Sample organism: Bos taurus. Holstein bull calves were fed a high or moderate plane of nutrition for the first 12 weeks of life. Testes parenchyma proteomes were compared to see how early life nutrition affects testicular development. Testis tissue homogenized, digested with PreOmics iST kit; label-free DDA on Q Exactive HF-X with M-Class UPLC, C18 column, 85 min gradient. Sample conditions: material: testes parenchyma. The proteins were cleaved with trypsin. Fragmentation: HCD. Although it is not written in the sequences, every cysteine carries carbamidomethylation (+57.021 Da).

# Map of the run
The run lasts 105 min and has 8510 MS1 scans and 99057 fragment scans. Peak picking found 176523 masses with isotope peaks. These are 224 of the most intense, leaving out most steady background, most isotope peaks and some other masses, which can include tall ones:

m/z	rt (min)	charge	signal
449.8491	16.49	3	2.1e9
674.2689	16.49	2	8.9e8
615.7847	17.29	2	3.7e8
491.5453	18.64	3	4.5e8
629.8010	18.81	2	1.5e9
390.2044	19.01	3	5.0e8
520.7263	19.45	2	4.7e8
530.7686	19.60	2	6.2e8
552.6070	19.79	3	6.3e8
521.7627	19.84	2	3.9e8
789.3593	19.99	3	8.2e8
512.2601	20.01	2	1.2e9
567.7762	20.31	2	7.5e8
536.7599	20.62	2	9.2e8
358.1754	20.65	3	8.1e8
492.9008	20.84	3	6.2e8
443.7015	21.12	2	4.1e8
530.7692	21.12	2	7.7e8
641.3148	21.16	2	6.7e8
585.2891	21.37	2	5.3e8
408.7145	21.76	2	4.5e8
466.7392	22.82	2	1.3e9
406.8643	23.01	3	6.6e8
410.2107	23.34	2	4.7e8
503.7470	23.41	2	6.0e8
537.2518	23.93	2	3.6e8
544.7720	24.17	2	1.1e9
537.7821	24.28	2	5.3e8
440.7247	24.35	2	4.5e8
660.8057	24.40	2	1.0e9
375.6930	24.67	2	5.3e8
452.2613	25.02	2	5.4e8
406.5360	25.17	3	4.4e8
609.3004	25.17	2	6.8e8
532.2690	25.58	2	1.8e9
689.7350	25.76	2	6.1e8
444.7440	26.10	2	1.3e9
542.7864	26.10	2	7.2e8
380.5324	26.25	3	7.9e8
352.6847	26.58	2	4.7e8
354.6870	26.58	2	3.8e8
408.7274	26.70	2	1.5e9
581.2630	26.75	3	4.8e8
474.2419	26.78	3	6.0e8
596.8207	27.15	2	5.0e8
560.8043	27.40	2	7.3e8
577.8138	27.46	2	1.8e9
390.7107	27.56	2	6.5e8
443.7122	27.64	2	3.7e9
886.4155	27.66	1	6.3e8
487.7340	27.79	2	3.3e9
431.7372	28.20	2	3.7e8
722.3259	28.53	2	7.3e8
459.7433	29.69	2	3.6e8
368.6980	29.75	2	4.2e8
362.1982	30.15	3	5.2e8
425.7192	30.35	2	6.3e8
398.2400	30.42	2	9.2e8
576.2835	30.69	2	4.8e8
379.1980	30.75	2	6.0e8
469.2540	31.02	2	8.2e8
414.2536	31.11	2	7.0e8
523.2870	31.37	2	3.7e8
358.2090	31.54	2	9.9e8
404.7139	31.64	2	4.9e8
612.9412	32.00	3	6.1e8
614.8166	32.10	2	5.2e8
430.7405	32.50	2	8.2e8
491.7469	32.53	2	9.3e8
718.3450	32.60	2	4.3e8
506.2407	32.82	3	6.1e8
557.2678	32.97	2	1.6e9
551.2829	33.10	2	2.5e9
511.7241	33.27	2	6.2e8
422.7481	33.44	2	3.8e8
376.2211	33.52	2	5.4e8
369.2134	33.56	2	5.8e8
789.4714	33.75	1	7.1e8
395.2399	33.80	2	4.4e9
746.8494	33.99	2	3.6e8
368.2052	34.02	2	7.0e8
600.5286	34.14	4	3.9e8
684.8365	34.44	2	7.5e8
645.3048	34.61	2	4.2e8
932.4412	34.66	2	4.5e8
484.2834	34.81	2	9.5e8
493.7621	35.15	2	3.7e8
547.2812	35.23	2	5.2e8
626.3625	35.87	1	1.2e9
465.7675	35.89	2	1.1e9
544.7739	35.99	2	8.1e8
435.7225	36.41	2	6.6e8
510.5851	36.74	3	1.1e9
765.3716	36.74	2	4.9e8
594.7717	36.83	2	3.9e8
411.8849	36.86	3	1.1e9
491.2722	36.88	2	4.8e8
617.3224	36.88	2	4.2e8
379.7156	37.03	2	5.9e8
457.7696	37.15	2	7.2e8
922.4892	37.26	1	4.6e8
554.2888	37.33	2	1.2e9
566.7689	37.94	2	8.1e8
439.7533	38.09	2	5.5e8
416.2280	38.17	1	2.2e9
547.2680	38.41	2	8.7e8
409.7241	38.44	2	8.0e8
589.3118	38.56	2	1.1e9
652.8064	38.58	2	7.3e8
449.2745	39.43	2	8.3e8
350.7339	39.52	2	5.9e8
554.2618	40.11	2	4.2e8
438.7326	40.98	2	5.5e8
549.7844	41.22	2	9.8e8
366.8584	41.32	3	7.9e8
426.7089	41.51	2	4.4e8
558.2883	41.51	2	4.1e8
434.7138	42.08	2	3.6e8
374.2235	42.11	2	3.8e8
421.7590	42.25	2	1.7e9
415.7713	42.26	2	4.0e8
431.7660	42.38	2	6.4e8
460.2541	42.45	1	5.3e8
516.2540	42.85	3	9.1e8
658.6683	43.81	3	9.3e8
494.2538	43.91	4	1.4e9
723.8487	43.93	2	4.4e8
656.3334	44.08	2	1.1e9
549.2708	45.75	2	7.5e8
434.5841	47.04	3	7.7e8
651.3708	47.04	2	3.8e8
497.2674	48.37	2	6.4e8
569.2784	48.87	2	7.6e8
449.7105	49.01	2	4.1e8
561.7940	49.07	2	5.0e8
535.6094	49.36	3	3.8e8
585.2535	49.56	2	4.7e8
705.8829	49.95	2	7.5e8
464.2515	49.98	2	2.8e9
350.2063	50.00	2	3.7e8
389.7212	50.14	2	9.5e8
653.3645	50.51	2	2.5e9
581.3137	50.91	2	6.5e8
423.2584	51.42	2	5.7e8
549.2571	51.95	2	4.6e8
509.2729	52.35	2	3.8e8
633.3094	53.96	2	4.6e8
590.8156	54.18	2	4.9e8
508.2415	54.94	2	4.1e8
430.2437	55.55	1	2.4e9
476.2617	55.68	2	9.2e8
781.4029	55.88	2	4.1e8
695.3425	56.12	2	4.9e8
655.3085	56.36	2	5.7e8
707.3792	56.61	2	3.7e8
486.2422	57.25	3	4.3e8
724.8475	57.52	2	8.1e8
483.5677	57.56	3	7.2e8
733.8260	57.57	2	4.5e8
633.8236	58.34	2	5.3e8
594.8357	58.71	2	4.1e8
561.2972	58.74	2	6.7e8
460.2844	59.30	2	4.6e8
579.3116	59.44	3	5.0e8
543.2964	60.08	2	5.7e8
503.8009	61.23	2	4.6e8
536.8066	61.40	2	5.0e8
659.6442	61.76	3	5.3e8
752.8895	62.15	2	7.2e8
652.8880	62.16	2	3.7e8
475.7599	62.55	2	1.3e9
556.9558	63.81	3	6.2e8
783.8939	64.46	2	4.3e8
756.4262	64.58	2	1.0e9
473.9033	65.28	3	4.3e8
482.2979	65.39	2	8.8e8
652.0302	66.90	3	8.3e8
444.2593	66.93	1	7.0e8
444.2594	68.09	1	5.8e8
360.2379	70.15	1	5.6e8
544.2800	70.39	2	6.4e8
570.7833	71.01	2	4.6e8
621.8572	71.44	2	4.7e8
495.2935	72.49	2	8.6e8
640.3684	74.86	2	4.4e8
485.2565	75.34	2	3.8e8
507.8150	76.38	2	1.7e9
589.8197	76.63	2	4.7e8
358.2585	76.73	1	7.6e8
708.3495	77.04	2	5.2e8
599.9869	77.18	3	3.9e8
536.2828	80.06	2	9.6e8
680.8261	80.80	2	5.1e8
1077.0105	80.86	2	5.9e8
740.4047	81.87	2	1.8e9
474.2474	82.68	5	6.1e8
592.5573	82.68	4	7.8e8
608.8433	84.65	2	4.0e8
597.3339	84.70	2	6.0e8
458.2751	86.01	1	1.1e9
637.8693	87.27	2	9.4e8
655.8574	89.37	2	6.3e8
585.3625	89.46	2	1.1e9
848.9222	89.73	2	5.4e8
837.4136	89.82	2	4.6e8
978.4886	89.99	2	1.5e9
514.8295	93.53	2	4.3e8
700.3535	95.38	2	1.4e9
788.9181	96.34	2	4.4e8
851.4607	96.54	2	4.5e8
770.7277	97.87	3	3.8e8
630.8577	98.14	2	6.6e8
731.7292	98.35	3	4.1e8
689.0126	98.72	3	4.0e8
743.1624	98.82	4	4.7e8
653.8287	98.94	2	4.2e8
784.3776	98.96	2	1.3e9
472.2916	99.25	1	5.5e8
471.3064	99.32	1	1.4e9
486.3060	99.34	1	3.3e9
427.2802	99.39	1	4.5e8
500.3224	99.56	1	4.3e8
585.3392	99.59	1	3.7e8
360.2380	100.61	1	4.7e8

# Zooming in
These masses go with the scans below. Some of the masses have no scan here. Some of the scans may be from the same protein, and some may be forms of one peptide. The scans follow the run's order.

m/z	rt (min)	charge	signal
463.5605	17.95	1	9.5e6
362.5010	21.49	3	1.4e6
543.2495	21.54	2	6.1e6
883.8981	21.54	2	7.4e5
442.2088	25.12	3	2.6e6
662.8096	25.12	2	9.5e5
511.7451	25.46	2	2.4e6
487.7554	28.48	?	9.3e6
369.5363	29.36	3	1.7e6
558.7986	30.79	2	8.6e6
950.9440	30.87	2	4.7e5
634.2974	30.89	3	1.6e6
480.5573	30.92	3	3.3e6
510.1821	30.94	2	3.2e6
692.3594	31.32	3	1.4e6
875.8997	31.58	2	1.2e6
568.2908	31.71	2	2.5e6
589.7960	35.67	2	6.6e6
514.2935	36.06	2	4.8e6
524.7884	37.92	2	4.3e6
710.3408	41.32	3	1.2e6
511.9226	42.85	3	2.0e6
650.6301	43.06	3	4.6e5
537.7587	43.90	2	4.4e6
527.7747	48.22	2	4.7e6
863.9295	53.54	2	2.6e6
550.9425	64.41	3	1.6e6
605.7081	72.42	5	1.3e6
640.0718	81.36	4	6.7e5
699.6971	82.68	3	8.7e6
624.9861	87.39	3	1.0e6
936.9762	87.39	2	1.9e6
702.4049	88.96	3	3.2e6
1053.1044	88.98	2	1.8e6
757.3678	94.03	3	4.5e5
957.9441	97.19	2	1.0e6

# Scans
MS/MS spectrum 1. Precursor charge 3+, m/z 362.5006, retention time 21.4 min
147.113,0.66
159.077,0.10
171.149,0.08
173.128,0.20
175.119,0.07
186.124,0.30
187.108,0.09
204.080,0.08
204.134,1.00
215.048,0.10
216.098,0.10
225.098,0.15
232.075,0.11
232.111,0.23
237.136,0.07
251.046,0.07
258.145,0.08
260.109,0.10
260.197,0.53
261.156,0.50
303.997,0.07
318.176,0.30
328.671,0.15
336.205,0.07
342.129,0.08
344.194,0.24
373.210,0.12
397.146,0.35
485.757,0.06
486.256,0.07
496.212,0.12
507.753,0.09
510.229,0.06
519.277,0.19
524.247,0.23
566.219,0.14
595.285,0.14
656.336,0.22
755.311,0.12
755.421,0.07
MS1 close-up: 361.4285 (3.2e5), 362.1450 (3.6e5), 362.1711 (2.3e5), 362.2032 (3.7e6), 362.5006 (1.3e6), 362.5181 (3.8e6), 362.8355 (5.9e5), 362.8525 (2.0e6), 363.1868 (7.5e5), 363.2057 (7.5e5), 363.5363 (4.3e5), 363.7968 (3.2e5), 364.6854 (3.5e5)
Candidates, best first:
#1 SHPEDFPEK 95%
Fragment annotation:
| m/z | ion |
|---|---|
| 147.113 | y1 |
| 187.108 | y3++ |
| 225.098 | b2 |
| 258.145 | y2-H2O |
| 373.210 | y3 |
| 566.219 | b5 |

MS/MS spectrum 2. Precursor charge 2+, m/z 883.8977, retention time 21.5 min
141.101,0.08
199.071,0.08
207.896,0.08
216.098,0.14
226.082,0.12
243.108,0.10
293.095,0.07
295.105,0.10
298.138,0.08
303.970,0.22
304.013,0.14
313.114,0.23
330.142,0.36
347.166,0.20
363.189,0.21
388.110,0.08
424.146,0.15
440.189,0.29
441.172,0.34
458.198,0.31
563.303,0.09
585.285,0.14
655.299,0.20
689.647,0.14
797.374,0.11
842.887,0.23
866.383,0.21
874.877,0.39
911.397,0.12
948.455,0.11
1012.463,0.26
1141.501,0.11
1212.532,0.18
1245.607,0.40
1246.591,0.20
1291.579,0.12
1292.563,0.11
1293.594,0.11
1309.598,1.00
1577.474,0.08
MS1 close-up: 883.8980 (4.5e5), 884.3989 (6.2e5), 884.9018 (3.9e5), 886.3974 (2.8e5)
Candidates, best first:
#1 QSNQPAETNSM[+15.9949]SLSEK 99%
Fragment annotation:
| m/z | ion |
|---|---|
| 199.071 | b2-NH3 |
| 216.098 | b2 |
| 243.108 | internal NQ |
| 298.138 | internal PAE |
| 313.114 | b3-NH3 |
| 330.142 | b3 |
| 363.189 | y3 |
| 440.189 | b4-H2O |
| 441.172 | b4-NH3 |
| 458.198 | b4 |
| 563.303 | y5 |
| 655.299 | y12++ |
| 797.374 | y7 |
| 874.877 | prec-H2O++ |
| 911.397 | y8 |
| 1012.463 | y9 |
| 1141.501 | y10 |
| 1212.532 | y11 |
| 1291.579 | y12-H2O |
| 1292.563 | y12-NH3 |
| 1309.598 | y12 |

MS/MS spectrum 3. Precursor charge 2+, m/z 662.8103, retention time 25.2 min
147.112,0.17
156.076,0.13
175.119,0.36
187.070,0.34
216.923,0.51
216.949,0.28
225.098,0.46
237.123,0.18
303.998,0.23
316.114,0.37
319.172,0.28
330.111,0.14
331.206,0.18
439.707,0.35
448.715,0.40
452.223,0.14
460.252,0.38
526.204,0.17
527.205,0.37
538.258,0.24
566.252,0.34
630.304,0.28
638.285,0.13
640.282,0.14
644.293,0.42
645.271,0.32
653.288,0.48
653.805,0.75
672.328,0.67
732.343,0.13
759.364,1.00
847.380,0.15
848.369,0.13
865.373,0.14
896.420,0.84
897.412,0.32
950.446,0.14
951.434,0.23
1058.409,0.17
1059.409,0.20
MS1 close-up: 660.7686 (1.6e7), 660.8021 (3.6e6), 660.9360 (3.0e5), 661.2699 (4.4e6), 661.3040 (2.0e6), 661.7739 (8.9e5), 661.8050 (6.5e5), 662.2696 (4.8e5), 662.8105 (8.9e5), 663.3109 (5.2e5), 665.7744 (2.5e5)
Candidates, best first:
#1 GEELHSPDEGVR 99%
Fragment annotation:
| m/z | ion |
|---|---|
| 175.119 | y1 |
| 187.070 | b2 |
| 225.098 | internal HS |
| 316.114 | b3 |
| 331.206 | y3 |
| 439.707 | y8-H2O++ |
| 448.715 | y8++ |
| 460.252 | y4 |
| 538.258 | a5 |
| 566.252 | b5 |
| 653.288 | b6 |
| 653.805 | prec-H2O++ |
| 672.328 | y6 |
| 759.364 | y7 |
| 865.373 | b8 |
| 896.420 | y8 |

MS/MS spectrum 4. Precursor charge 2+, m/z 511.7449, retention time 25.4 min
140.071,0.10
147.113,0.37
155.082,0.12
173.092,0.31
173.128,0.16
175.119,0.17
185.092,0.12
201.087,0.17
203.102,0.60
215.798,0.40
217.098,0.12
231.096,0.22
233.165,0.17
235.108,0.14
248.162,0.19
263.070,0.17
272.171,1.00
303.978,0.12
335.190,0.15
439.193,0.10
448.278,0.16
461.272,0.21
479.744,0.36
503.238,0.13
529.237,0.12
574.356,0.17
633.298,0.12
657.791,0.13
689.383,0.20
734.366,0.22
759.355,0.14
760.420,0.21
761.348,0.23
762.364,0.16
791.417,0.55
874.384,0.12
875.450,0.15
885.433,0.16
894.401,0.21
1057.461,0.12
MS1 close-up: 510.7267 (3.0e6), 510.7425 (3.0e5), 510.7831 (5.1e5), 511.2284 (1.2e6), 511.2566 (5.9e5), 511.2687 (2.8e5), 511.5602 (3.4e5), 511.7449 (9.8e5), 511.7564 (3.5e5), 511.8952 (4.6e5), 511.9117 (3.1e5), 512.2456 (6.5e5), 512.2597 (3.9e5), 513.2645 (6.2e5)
Candidates, best first:
#1 M[+15.9949]DADINVTK 99%
Fragment annotation:
| m/z | ion |
|---|---|
| 147.113 | y1 |
| 248.162 | y2 |
| 263.070 | b2 |
| 461.272 | y4 |
| 479.744 | prec-CH4SO++ |
| 574.356 | y5 |
| 689.383 | y6 |
| 760.420 | y7 |
| 875.450 | y8 |

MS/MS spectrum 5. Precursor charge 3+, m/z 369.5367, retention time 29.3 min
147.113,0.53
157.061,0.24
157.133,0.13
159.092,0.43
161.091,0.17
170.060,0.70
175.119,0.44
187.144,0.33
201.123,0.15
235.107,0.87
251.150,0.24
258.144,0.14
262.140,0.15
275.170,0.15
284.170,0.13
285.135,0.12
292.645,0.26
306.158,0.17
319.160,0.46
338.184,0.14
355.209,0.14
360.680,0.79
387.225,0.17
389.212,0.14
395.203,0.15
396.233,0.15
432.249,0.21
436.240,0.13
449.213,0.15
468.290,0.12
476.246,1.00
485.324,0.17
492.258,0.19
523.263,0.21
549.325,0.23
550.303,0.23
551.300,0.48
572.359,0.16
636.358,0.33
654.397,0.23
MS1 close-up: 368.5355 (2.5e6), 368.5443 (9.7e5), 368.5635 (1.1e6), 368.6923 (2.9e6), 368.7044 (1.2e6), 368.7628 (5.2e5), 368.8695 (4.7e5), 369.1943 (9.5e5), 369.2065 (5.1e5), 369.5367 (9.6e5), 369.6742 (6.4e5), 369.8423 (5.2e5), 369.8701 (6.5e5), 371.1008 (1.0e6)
Candidates, best first:
#1 SDLHSVLAHK 90%
Fragment annotation:
| m/z | ion |
|---|---|
| 147.113 | y1 |
| 284.170 | y2 |
| 338.184 | y3-NH3 |
| 355.209 | y3 |
| 387.225 | y7-H2O++ |
| 396.233 | y7++ |
| 468.290 | y4 |
| 654.397 | y6 |

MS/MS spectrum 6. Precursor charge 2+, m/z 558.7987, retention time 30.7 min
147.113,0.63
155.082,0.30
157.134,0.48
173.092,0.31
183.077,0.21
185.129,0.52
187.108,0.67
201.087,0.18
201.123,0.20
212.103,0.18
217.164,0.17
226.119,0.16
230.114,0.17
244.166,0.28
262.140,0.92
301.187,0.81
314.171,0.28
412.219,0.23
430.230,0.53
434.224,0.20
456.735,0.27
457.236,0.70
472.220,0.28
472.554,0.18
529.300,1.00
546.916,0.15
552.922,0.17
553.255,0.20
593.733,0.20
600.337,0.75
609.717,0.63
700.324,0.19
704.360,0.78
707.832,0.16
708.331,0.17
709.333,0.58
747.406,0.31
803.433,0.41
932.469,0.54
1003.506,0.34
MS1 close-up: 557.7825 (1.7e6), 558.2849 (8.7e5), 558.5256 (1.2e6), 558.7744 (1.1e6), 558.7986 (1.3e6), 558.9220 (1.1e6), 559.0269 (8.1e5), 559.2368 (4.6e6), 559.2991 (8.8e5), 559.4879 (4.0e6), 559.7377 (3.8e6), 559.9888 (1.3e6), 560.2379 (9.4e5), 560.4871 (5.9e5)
Candidates, best first:
#1 LAEVSQNIDK 99%
Fragment annotation:
| m/z | ion |
|---|---|
| 147.113 | y1 |
| 157.134 | a2 |
| 185.129 | b2 |
| 262.140 | y2 |
| 314.171 | b3 |
| 704.360 | y6 |
| 803.433 | y7 |
| 932.469 | y8 |
| 1003.506 | y9 |

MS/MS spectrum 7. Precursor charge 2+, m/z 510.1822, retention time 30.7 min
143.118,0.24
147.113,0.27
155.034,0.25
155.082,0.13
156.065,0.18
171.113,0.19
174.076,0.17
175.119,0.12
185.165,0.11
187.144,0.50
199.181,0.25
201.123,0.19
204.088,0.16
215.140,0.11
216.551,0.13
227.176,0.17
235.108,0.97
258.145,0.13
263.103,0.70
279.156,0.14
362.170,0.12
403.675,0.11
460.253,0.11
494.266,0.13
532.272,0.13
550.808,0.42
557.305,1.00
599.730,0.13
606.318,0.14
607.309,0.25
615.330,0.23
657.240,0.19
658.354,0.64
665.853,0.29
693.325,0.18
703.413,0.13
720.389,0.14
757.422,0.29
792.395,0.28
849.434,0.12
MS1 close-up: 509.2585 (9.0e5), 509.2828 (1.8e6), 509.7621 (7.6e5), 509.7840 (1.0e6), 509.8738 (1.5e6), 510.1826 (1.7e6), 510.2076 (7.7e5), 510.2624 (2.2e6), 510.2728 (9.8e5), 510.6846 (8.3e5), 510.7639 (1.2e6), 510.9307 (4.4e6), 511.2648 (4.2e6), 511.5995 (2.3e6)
Candidates, best first: no peptide assigned
Part of the spectrum fits: DFVTPGQQK/2 at m/z 510.26, with y1 147.113, b2 263.103, b3 362.170, y4 460.253, y5 557.305, y6 658.354, y7 757.422

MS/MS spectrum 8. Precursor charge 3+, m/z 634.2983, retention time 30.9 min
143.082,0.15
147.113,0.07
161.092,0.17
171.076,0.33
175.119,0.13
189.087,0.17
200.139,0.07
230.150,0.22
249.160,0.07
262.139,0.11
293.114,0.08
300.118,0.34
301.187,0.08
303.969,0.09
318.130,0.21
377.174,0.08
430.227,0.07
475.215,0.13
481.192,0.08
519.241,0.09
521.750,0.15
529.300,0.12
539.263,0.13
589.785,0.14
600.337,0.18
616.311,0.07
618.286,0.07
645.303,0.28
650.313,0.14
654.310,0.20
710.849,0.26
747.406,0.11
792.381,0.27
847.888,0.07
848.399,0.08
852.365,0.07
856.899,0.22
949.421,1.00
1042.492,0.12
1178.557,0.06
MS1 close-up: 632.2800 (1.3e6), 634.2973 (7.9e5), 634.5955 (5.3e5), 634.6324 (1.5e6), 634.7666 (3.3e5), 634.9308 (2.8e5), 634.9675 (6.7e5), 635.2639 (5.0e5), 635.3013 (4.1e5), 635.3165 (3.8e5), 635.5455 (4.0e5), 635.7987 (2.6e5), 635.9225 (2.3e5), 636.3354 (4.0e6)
Candidates, best first:
#1 STEYIETKPSDSSVSDR 99%
Fragment annotation:
| m/z | ion |
|---|---|
| 161.092 | a2 |
| 171.076 | b2-H2O |
| 175.119 | y1 |
| 189.087 | b2 |
| 230.150 | internal TK |
| 293.114 | internal EY |
| 300.118 | b3-H2O |
| 318.130 | b3 |
| 377.174 | y3 |
| 475.215 | y9++ |
| 481.192 | b4 |
| 539.263 | y10++ |
| 589.785 | y11++ |
| 645.303 | y12-H2O++ |
| 650.313 | y6 |
| 654.310 | y12++ |
| 710.849 | y13++ |
| 792.381 | y14++ |
| 847.888 | y15-H2O++ |
| 848.399 | y15-NH3++ |
| 852.365 | y8 |
| 856.899 | y15++ |
| 949.421 | y9 |
| 1178.557 | y11 |

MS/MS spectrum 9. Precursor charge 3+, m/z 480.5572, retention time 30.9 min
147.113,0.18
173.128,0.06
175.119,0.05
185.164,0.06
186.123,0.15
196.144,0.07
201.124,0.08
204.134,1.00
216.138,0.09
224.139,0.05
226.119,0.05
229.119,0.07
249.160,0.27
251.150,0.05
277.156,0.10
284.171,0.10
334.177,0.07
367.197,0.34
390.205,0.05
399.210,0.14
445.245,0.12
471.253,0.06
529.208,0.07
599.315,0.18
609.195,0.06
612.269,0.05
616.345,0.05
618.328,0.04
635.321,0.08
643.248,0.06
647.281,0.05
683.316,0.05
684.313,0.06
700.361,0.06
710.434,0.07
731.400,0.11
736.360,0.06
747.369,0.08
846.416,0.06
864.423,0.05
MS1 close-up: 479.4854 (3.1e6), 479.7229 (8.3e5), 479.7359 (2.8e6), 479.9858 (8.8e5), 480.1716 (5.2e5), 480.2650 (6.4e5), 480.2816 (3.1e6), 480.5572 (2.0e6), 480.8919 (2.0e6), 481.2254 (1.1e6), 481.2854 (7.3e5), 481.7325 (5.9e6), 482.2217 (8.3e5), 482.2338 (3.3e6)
Candidates, best first:
#1 NPQMGDPTSLDHK 90%
Fragment annotation:
| m/z | ion |
|---|---|
| 147.113 | y1 |
| 284.171 | y2 |
| 390.205 | y7-H2O++ |
| 399.210 | y7++ |
| 599.315 | y5 |
| 643.248 | b6 |
| 647.281 | b12++ |
| 700.361 | y6 |

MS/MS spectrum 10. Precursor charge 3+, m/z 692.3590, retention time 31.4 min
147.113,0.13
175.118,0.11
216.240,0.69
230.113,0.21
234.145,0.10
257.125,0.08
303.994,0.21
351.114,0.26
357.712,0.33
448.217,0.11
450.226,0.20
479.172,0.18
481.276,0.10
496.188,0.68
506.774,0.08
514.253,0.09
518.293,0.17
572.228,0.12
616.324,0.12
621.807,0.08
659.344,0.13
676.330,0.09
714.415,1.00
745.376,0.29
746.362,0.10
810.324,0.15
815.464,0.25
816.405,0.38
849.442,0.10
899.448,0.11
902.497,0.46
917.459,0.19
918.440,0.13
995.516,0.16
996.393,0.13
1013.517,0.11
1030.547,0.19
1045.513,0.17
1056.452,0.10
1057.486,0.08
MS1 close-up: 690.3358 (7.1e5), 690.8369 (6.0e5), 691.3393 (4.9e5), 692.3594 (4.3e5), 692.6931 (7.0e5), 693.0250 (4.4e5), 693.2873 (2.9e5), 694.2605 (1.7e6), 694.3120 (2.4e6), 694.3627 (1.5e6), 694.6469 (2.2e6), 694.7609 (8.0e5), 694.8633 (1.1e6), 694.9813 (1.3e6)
Candidates, best first:
#1 KLESSAEATQQSTPVANVSK 99%
Fragment annotation:
| m/z | ion |
|---|---|
| 147.113 | y1 |
| 230.113 | internal TQ |
| 234.145 | y2 |
| 257.125 | internal QQ |
| 357.712 | y7++ |
| 450.226 | b9-H2O++ |
| 481.276 | internal PVANV |
| 506.774 | y10-H2O++ |
| 514.253 | b10-H2O++ |
| 518.293 | y5 |
| 616.324 | b6 |
| 621.807 | b12-H2O++ |
| 714.415 | y7 |
| 745.376 | b7 |
| 815.464 | y8 |
| 816.405 | b8 |
| 899.448 | b9-H2O |
| 902.497 | y9 |
| 917.459 | b9 |
| 1013.517 | y10-NH3 |
| 1030.547 | y10 |
| 1045.513 | b10 |

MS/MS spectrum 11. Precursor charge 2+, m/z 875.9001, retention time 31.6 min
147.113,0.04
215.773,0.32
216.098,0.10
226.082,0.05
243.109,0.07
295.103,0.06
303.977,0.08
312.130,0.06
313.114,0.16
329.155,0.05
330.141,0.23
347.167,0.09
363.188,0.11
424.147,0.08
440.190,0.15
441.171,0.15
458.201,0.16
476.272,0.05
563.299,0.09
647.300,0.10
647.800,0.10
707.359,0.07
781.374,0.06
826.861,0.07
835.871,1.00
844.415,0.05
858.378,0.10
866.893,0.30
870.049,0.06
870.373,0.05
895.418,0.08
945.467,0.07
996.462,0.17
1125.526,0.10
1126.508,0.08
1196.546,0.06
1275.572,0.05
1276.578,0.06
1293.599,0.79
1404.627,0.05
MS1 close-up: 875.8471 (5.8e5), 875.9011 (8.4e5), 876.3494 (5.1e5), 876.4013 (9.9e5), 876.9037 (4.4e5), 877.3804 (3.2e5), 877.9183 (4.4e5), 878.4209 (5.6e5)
Relative to scan 2, the neutral mass is about 16.00 Da lighter. The peaks in common include that scan's b2, b3, b4, y3 and y5. Moved by the same mass: scan 2's y7 to 781.374, y8 to 895.418, y9 to 996.462, y11 to 1196.546, y12 to 1293.599.
Candidates, best first:
#1 QSNQPAETNSMSLSEK 99%
Fragment annotation:
| m/z | ion |
|---|---|
| 147.113 | y1 |
| 216.098 | b2 |
| 243.109 | internal NQ |
| 312.130 | b3-H2O |
| 313.114 | b3-NH3 |
| 330.141 | b3 |
| 363.188 | y3 |
| 440.190 | b4-H2O |
| 441.171 | b4-NH3 |
| 458.201 | b4 |
| 476.272 | y4 |
| 563.299 | y5 |
| 647.300 | y12++ |
| 647.800 | y12++ 13C |
| 781.374 | y7 |
| 866.893 | prec-H2O++ |
| 895.418 | y8 |
| 996.462 | y9 |
| 1196.546 | y11 |
| 1276.578 | y12-NH3 |
| 1293.599 | y12 |
| 1404.627 | y13-NH3 |

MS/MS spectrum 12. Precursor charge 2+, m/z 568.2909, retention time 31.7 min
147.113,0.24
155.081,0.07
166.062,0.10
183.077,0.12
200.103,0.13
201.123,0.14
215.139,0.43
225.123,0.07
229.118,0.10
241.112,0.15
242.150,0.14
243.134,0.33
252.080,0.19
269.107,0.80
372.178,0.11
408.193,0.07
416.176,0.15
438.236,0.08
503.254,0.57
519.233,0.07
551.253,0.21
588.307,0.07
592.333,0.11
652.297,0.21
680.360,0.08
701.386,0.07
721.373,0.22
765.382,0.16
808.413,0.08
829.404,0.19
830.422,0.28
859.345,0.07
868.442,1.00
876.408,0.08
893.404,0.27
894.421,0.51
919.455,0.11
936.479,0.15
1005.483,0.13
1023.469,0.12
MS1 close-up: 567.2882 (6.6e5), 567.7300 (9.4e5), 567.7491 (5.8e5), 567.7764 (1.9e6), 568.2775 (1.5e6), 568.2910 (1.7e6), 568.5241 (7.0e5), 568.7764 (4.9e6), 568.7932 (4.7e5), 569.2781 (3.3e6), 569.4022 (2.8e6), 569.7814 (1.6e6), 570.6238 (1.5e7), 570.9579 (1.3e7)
Candidates, best first:
#1 AQQQLESGFK 90%
Fragment annotation:
| m/z | ion |
|---|---|
| 147.113 | y1 |
| 183.077 | b2-NH3 |
| 200.103 | b2 |
| 438.236 | y4 |
| 680.360 | y6 |
| 808.413 | y7 |
| 919.455 | y8-NH3 |
| 936.479 | y8 |

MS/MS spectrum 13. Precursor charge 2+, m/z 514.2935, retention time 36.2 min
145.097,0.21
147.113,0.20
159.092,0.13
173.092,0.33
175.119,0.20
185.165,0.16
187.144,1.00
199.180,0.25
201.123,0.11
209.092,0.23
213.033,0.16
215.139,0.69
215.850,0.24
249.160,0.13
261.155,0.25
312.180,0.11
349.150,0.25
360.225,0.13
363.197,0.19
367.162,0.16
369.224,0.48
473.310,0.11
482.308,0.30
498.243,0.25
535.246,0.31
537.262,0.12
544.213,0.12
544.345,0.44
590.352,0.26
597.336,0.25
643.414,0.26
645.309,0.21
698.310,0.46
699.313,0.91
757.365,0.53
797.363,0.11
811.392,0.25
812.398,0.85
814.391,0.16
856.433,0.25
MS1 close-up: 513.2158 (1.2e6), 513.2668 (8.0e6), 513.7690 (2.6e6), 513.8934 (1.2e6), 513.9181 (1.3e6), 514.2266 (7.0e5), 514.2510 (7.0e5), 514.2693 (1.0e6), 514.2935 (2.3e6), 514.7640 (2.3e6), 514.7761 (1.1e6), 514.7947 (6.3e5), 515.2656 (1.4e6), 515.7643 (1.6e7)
Candidates, best first:
#1 EPGTVALVNK 99%
Fragment annotation:
| m/z | ion |
|---|---|
| 147.113 | y1 |
| 209.092 | b2-H2O |
| 261.155 | y2 |
| 360.225 | y3 |
| 367.162 | b4-H2O |
| 473.310 | y4 |
| 537.262 | b6-H2O |
| 544.345 | y5 |
| 643.414 | y6 |
Apparently also in the isolation window: TAVCDIPPR/2 at m/z 514.76, with b2 173.092, y1 175.119, y3 369.224, y4 482.308, y5 597.336, y6 757.365, y7 856.433

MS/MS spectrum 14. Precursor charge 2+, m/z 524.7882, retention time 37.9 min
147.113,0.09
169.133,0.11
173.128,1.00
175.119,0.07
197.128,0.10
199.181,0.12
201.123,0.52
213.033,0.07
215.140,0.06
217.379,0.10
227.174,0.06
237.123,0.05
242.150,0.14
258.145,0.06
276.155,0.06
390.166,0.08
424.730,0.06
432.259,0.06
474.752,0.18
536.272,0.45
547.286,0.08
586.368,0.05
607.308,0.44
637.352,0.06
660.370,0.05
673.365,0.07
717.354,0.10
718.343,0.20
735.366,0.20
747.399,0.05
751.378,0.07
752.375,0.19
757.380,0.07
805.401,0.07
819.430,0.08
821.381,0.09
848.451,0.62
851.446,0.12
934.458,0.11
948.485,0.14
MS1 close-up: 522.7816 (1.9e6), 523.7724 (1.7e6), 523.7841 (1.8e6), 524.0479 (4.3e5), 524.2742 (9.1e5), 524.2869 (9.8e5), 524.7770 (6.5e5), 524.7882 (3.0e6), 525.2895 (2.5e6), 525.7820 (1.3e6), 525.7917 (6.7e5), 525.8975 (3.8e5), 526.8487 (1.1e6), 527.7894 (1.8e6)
Candidates, best first:
#1 TVIQAPYEK 99%
Fragment annotation:
| m/z | ion |
|---|---|
| 147.113 | y1 |
| 173.128 | a2 |
| 201.123 | b2 |
| 242.150 | internal IQ |
| 258.145 | y2-H2O |
| 276.155 | y2 |
| 390.166 | internal PYE |
| 424.730 | y7++ |
| 536.272 | y4 |
| 607.308 | y5 |
| 717.354 | y6-H2O |
| 718.343 | y6-NH3 |
| 735.366 | y6 |
| 848.451 | y7 |

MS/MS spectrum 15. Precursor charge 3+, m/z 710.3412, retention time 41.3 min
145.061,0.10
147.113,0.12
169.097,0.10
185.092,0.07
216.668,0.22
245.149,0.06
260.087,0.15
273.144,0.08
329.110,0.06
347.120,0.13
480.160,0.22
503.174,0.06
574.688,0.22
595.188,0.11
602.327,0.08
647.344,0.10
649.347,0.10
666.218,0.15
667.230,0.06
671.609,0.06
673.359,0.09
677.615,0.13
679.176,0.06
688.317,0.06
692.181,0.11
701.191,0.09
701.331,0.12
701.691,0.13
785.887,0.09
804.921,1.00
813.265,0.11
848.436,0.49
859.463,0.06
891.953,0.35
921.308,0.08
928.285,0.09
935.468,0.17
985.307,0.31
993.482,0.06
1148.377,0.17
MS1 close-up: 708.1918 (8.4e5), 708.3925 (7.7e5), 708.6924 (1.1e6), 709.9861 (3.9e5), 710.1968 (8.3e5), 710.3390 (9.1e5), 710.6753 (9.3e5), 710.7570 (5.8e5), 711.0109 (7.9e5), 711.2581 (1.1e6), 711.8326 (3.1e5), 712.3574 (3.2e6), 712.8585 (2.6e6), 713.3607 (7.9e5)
Candidates, best first:
#1 SGDSSSPVDRPELEAASPATR 90%
Fragment annotation:
| m/z | ion |
|---|---|
| 145.061 | b2 |
| 169.097 | internal PA |
| 185.092 | internal SP |
| 260.087 | b3 |
| 329.110 | b4-H2O |
| 347.120 | b4 |
| 503.174 | b6-H2O |
| 602.327 | y6 |
| 649.347 | y12++ |
| 673.359 | y7 |
| 804.921 | y15++ |
| 848.436 | y16++ |
| 891.953 | y17++ |
| 935.468 | y18++ |

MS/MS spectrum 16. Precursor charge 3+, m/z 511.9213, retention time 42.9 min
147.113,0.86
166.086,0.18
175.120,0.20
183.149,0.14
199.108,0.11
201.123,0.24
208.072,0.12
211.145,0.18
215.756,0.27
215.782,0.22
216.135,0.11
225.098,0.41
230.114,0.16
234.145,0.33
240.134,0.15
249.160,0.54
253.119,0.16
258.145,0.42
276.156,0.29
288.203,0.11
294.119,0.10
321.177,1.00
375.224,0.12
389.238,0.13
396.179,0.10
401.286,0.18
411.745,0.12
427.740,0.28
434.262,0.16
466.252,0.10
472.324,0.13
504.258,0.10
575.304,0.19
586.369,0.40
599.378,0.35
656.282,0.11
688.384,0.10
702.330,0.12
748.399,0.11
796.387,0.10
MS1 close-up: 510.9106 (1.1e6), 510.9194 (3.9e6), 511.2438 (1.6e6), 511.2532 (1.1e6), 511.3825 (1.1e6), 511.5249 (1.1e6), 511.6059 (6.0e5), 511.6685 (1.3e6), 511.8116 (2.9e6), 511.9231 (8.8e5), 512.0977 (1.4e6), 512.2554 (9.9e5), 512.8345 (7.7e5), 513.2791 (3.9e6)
Candidates, best first:
#1 MTAHTNYENAIIR 90%
Fragment annotation:
| m/z | ion |
|---|---|
| 175.120 | y1 |
| 288.203 | y2 |
| 401.286 | y3 |
| 472.324 | y4 |
| 586.369 | y5 |
| 656.282 | b6 |

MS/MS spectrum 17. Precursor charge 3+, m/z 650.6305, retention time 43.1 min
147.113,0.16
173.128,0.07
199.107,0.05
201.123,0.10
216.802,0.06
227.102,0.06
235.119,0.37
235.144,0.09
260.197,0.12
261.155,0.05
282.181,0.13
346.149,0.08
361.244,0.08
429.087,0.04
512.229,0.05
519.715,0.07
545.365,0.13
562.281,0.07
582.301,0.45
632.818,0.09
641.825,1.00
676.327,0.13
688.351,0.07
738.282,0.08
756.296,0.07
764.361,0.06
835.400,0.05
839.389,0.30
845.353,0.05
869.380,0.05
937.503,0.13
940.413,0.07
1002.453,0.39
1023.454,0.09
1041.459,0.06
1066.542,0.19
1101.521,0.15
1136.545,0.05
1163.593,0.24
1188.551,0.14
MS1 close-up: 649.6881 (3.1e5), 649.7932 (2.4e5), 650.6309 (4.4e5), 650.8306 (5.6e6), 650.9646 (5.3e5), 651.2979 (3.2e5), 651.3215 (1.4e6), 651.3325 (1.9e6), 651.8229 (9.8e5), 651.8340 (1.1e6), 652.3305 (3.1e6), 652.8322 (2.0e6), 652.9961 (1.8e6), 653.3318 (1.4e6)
Candidates, best first:
#1 KEEEEEAAQAAAMATEGGK 90%
Fragment annotation:
| m/z | ion |
|---|---|
| 147.113 | y1 |
| 261.155 | y3 |
| 562.281 | y6 |
| 756.296 | b6-H2O |
| 764.361 | y8 |
| 835.400 | y9 |
| 845.353 | b7 |
Apparently also in the isolation window: ISVYYNEATGGK/2 at m/z 651.32, with b2 201.123, y7 676.327, y8 839.389, y9 1002.453, y10 1101.521, y11 1188.551

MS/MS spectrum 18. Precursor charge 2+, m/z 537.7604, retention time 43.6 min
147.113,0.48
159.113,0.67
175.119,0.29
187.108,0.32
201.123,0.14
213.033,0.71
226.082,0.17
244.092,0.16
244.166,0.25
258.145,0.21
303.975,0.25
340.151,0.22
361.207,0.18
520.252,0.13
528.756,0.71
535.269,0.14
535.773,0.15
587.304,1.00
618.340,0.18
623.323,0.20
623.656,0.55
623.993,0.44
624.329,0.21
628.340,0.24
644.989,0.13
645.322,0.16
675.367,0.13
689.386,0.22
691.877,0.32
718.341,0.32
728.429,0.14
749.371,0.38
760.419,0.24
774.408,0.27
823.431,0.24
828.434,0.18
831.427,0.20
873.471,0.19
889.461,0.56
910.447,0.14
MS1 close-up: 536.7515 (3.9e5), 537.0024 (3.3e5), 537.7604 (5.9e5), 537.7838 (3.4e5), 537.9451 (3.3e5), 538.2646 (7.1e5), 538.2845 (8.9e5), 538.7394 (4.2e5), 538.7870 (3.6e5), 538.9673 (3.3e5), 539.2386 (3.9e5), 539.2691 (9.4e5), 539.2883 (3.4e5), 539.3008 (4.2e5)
Candidates, best first:
#1 QDIMPEVDK 99%
Fragment annotation:
| m/z | ion |
|---|---|
| 147.113 | y1 |
| 226.082 | b2-H2O |
| 244.092 | b2 |
| 340.151 | b3-NH3 |
| 361.207 | y3 |
| 528.756 | prec-H2O++ |
| 587.304 | y5 |
| 718.341 | y6 |
| 831.427 | y7 |

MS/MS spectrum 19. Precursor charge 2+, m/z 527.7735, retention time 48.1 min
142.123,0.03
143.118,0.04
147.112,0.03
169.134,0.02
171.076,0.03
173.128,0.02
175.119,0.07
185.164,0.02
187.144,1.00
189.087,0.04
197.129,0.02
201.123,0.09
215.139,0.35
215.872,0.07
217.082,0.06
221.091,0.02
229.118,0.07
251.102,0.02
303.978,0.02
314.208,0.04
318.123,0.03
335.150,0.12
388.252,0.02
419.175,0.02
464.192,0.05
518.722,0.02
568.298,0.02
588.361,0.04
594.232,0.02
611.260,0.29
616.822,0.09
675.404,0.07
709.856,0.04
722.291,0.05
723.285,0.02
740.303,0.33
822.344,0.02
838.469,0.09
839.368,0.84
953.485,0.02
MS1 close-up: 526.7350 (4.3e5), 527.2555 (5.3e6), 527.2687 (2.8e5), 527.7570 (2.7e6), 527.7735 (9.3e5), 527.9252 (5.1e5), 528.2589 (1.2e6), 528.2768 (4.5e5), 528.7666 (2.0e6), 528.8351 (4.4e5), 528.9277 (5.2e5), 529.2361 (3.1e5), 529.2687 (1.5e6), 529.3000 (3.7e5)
Candidates, best first:
#1 TDYSSILQK 90%
Fragment annotation:
| m/z | ion |
|---|---|
| 147.112 | y1 |
| 189.087 | a2 |
| 217.082 | b2 |
| 388.252 | y3 |
| 588.361 | y5 |
| 675.404 | y6 |
| 838.469 | y7 |
| 953.485 | y8 |
Apparently also in the isolation window: TIVEFECR/2 at m/z 527.26, with y1 175.119, b2 215.139, b3 314.208, y2 335.150, y3 464.192, y4 611.260, y5 740.303, y6 839.368

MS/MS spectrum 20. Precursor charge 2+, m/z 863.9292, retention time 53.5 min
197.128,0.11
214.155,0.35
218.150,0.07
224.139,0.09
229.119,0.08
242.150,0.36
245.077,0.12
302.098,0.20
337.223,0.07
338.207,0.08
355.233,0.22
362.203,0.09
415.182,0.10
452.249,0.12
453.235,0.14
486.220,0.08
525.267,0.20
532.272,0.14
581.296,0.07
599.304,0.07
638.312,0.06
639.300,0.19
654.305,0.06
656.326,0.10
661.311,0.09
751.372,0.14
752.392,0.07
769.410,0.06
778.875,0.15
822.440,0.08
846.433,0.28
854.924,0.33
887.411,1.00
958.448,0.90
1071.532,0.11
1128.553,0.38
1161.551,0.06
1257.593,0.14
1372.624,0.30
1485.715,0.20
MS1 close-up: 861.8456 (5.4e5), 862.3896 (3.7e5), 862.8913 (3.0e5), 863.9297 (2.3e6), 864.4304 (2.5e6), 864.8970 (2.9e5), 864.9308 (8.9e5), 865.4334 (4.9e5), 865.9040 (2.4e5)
Candidates, best first:
#1 QLIDEGIAPEEGGAEAK 99%
Fragment annotation:
| m/z | ion |
|---|---|
| 214.155 | a2 |
| 218.150 | y2 |
| 224.139 | b2-H2O |
| 229.119 | internal ID |
| 242.150 | b2 |
| 245.077 | internal DE |
| 302.098 | internal DEG |
| 337.223 | b3-H2O |
| 338.207 | b3-NH3 |
| 355.233 | b3 |
| 415.182 | internal IDEG |
| 452.249 | b4-H2O |
| 453.235 | b4-NH3 |
| 532.272 | y6 |
| 581.296 | b5-H2O |
| 599.304 | b5 |
| 638.312 | b6-H2O |
| 639.300 | b6-NH3 |
| 656.326 | b6 |
| 661.311 | y7 |
| 769.410 | b7 |
| 822.440 | b8-H2O |
| 854.924 | prec-H2O++ |
| 887.411 | y9 |
| 958.448 | y10 |
| 1071.532 | y11 |
| 1128.553 | y12 |
| 1257.593 | y13 |
| 1372.624 | y14 |
| 1485.715 | y15 |

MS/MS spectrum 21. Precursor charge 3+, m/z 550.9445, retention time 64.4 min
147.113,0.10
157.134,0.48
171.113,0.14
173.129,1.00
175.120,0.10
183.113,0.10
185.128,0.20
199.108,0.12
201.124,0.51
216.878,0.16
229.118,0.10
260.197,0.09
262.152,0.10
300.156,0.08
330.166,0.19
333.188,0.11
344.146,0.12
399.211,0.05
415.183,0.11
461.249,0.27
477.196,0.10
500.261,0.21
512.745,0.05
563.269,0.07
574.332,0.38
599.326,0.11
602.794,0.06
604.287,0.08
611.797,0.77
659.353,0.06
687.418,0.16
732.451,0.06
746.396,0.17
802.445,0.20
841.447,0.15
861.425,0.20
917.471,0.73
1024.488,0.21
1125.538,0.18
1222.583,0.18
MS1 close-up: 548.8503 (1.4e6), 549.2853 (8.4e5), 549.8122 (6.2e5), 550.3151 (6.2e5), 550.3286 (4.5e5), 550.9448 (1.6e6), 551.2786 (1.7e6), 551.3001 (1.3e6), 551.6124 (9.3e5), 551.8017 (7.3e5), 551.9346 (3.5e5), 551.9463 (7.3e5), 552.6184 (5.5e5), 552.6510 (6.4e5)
Candidates, best first:
#1 TVEVPTYDFVTHSR 99%
Fragment annotation:
| m/z | ion |
|---|---|
| 171.113 | internal PT-CO |
| 173.129 | a2 |
| 175.120 | y1 |
| 183.113 | b2-H2O |
| 199.108 | internal PT |
| 201.124 | b2 |
| 229.118 | internal VE |
| 262.152 | y2 |
| 330.166 | b3 |
| 399.211 | y3 |
| 477.196 | internal PTYD |
| 500.261 | y4 |
| 512.745 | y8++ |
| 563.269 | y9++ |
| 599.326 | y5 |
| 602.794 | y10-H2O++ |
| 611.797 | y10++ |
| 746.396 | y6 |
| 861.425 | y7 |
| 1024.488 | y8 |
| 1125.538 | y9 |
| 1222.583 | y10 |

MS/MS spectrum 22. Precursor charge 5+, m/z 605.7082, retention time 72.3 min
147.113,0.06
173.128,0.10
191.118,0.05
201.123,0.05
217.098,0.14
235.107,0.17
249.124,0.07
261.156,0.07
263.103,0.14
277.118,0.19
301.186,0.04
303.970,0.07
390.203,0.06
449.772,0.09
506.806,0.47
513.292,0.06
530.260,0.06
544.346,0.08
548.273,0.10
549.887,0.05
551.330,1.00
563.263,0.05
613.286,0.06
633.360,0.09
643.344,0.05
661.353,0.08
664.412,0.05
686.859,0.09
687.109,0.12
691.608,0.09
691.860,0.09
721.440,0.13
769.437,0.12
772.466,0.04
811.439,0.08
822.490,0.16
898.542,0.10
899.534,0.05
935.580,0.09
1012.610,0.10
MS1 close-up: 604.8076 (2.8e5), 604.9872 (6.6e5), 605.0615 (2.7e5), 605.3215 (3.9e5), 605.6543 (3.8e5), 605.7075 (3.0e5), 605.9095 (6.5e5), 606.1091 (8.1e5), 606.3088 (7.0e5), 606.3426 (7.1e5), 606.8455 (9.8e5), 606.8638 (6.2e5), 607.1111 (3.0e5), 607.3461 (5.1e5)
Relative to scan 13, this peptide measures about 1996.93 Da heavier. The peaks in common include scan 13's y1, y2 and y5.
Candidates, best first:
#1 FDPYEHEALFHTPVEGKEPGTVALVNK 60%
#2 something else 40%
Fragment annotation:
| m/z | ion |
|---|---|
| 147.113 | y1 |
| 235.107 | a2 |
| 261.156 | y2 |
| 263.103 | b2 |
| 449.772 | y9++ |
| 513.292 | y15+++ |
| 544.346 | y5 |
| 769.437 | y15++ |
| 811.439 | y16-NH3++ |
| 898.542 | y9 |

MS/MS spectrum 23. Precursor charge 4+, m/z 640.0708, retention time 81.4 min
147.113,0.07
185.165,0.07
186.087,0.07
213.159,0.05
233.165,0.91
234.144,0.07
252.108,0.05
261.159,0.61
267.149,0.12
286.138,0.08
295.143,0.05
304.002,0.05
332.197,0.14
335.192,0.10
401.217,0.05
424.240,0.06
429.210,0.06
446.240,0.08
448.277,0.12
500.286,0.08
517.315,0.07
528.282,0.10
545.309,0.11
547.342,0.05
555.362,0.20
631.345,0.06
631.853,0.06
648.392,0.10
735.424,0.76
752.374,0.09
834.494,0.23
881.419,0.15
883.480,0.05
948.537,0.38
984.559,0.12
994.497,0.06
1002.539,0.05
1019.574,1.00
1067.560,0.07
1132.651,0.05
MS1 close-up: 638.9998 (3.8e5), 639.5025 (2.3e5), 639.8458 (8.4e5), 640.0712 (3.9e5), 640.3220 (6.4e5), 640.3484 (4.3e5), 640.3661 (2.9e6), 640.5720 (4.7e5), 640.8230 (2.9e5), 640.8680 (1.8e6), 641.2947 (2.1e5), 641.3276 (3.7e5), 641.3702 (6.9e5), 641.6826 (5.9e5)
Candidates, best first:
#1 NHLNAEPQHFTHYAIYDFIVK 60%
#2 something else 40%
Fragment annotation:
| m/z | ion |
|---|---|
| 147.113 | y1 |
| 252.108 | b2 |
Apparently also in the isolation window: FLANVSTVLTSK/2 at m/z 640.37, with y2 234.144, b2 261.159, b3 332.197, y3 335.192, b4 446.240, y4 448.277, b5 545.309, y5 547.342, y6 648.392, y7 735.424, y8 834.494, y9 948.537, y10 1019.574, y11 1132.651

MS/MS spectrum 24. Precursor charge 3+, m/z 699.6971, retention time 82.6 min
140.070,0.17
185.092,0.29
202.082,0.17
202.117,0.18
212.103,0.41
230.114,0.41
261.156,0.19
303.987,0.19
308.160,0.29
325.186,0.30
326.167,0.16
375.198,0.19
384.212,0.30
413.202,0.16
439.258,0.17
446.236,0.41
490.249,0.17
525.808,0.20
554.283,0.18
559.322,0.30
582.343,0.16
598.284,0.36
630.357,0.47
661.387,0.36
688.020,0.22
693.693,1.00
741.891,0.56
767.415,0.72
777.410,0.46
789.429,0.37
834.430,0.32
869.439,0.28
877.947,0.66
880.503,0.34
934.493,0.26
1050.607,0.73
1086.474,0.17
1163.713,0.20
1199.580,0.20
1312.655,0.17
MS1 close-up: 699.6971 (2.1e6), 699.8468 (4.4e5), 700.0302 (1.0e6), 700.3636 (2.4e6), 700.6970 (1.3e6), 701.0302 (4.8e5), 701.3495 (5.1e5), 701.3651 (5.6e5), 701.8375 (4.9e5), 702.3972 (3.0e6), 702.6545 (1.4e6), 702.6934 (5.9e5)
Candidates, best first: no peptide assigned

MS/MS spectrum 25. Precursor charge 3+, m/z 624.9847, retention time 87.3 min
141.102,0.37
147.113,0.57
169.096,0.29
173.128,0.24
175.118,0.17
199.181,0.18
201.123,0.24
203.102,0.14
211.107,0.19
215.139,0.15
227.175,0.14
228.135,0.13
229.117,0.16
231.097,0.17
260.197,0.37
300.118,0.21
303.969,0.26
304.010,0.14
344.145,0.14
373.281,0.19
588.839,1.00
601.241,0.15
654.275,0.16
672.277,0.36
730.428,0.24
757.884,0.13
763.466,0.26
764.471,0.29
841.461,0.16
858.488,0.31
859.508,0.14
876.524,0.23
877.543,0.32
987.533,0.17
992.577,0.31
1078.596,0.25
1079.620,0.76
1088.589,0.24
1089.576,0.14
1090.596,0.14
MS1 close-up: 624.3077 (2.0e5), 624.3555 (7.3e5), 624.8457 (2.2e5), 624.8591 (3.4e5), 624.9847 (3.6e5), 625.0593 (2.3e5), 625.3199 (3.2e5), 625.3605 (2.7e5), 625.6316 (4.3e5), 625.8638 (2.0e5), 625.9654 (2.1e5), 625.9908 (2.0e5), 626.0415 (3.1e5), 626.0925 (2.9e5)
Candidates, best first:
#1 QEDEVAITEQDLELIK 99%
Fragment annotation:
| m/z | ion |
|---|---|
| 147.113 | y1 |
| 260.197 | y2 |
| 344.145 | internal DEV |
| 373.281 | y3 |
| 601.241 | b5 |
| 654.275 | b6-H2O |
| 672.277 | b6 |
| 730.428 | y6 |
| 841.461 | y7-NH3 |
| 858.488 | y7 |
| 987.533 | y8 |
| 1088.589 | y9 |

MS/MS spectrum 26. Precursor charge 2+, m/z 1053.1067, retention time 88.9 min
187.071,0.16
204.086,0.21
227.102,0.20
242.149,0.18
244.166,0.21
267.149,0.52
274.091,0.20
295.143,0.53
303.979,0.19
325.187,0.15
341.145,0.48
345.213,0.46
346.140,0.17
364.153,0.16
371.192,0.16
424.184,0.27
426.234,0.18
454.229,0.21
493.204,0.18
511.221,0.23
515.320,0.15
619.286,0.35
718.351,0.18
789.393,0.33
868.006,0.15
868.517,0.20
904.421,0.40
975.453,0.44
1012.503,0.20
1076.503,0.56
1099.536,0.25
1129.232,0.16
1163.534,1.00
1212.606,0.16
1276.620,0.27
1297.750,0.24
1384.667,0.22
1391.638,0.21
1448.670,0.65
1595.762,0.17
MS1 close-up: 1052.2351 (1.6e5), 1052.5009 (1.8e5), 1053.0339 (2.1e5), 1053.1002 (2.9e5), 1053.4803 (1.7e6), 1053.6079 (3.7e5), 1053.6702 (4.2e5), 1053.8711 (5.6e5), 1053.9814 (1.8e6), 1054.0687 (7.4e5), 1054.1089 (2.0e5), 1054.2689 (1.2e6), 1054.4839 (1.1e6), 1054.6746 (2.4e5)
Candidates, best first:
#1 LQEPVQLTQNVQVLGLPTK 90%
Fragment annotation:
| m/z | ion |
|---|---|
| 242.149 | b2 |
| 345.213 | y3 |
| 371.192 | b3 |
| 515.320 | y5 |
| 868.006 | y16++ |
| 1297.750 | y12 |

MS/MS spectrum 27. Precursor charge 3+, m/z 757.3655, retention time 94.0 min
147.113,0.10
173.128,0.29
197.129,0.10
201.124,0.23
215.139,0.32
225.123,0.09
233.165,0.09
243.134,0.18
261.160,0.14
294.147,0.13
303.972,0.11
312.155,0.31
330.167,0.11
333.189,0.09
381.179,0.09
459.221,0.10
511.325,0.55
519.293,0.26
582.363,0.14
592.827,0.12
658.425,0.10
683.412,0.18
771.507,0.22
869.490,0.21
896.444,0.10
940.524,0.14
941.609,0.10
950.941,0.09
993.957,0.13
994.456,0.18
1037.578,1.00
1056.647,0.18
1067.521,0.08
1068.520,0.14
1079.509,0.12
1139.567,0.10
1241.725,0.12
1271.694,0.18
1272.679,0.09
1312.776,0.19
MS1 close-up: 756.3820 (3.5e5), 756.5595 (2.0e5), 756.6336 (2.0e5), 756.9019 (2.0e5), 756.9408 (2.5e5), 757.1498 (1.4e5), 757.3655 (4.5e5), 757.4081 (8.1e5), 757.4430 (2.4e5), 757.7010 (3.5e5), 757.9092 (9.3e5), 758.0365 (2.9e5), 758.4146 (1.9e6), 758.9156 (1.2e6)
Candidates, best first:
#1 LGLSDMNVYDHELVFGVSM[+15.9949]K 60%
#2 something else 40%
Fragment annotation:
| m/z | ion |
|---|---|
| 147.113 | y1 |
| 294.147 | y2 |
| 381.179 | y3 |
| 993.957 | y17++ |
| 994.456 | y17++ 13C |
Apparently also in the isolation window: EISFPAWTAPPGIK/2 at m/z 757.41, with b2 243.134, b3 330.167, y5 511.325, y6 582.363, y7 683.412, y8 869.490, y9 940.524, y10 1037.578

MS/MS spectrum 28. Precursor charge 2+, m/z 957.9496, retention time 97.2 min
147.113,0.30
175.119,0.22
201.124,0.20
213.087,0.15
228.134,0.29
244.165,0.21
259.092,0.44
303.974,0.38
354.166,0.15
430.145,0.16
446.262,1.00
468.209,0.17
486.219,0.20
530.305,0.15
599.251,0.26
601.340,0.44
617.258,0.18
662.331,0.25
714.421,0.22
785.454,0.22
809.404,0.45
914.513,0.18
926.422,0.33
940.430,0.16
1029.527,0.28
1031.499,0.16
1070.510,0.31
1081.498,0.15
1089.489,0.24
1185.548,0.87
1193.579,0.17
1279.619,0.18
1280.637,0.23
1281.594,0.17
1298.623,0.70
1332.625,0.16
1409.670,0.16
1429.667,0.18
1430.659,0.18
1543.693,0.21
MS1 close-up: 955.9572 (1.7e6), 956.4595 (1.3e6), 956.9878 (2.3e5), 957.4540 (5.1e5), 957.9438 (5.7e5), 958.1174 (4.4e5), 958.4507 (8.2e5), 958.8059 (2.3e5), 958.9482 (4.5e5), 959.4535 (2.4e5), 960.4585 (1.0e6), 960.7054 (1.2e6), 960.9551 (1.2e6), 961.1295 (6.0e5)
Candidates, best first:
#1 EELNMIDNFFSEPTTK 90%
Fragment annotation:
| m/z | ion |
|---|---|
| 147.113 | y1 |
| 228.134 | internal LN |
| 259.092 | b2 |
| 354.166 | b3-H2O |
| 446.262 | y4 |
| 468.209 | b4-H2O |
| 486.219 | b4 |
| 599.251 | b5-H2O |
| 617.258 | b5 |
| 662.331 | y6 |
| 809.404 | y7 |
| 1070.510 | y9 |
| 1185.548 | y10 |
| 1281.594 | y11-NH3 |
| 1298.623 | y11 |
| 1429.667 | y12 |
| 1430.659 | y12 13C |
| 1543.693 | y13 |

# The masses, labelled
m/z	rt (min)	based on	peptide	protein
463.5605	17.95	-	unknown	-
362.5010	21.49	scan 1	SHPEDFPEK	NDUFC2
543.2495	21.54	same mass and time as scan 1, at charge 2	SHPEDFPEK	NDUFC2
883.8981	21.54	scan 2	QSNQPAETNSM[+15.9949]SLSEK	ZC3HC1
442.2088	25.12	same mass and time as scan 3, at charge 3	GEELHSPDEGVR	IPO9
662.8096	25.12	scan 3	GEELHSPDEGVR	IPO9
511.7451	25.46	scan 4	M[+15.9949]DADINVTK	FNBP1
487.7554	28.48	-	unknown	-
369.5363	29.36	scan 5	SDLHSVLAHK	ATG16L1
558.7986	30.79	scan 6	LAEVSQNIDK	FNBP1
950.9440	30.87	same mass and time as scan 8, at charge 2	STEYIETKPSDSSVSDR	NCOA7
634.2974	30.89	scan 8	STEYIETKPSDSSVSDR	NCOA7
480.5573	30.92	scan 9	NPQMGDPTSLDHK	FNBP1
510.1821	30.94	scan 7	unknown	-
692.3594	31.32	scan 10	KLESSAEATQQSTPVANVSK	NCOA7
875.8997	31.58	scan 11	QSNQPAETNSMSLSEK	ZC3HC1
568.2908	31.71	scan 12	AQQQLESGFK	TRIP10
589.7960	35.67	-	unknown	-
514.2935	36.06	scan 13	EPGTVALVNK	GRPEL1
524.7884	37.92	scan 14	TVIQAPYEK	SNTB1
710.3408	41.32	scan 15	SGDSSSPVDRPELEAASPATR	ZC3HC1
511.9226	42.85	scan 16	MTAHTNYENAIIR	VWA5A
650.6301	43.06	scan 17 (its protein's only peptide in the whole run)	KEEEEEAAQAAAMATEGGK	SP4 (rests on one peptide)
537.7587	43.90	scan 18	QDIMPEVDK	NCOA7
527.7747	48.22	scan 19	TDYSSILQK	FNBP1
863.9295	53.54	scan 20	QLIDEGIAPEEGGAEAK	ZC3HC1
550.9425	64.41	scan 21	TVEVPTYDFVTHSR	UCK1
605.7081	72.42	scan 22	FDPYEHEALFHTPVEGKEPGTVALVNK (uncertain)	GRPEL1, if the peptide is right
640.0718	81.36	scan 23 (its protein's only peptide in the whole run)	NHLNAEPQHFTHYAIYDFIVK (uncertain)	NTN4, if the peptide is right (rests on one peptide)
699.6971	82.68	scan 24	unknown	-
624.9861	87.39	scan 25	QEDEVAITEQDLELIK	STX12
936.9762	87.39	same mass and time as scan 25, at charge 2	QEDEVAITEQDLELIK	STX12
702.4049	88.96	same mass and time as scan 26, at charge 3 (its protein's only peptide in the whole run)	LQEPVQLTQNVQVLGLPTK	KLK1 (rests on one peptide)
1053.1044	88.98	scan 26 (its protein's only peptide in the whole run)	LQEPVQLTQNVQVLGLPTK	KLK1 (rests on one peptide)
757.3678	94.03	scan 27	LGLSDMNVYDHELVFGVSM[+15.9949]K (uncertain)	BLMH, if the peptide is right
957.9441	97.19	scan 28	EELNMIDNFFSEPTTK	NCOA7

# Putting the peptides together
- Scans 2, 11, 15 and 20: 3 peptides of Zinc finger C3HC-type containing 1 (ZC3HC1, Q3SZH2). These scans cover residues 34-50, 354-374 and 470-485 of its 502 residues.
- Scans 4, 6, 9 and 19: 4 peptides of Formin binding protein 1 (FNBP1, G5E6K6). These scans cover residues 158-166, 188-196 and 473-495 of its 645 residues.
- Scans 8, 10, 18 and 28: 4 peptides of Oxidation resistance protein 1 (NCOA7, F1MP72). These scans cover residues 354-370, 373-392, 487-495 and 727-742 of its 939 residues.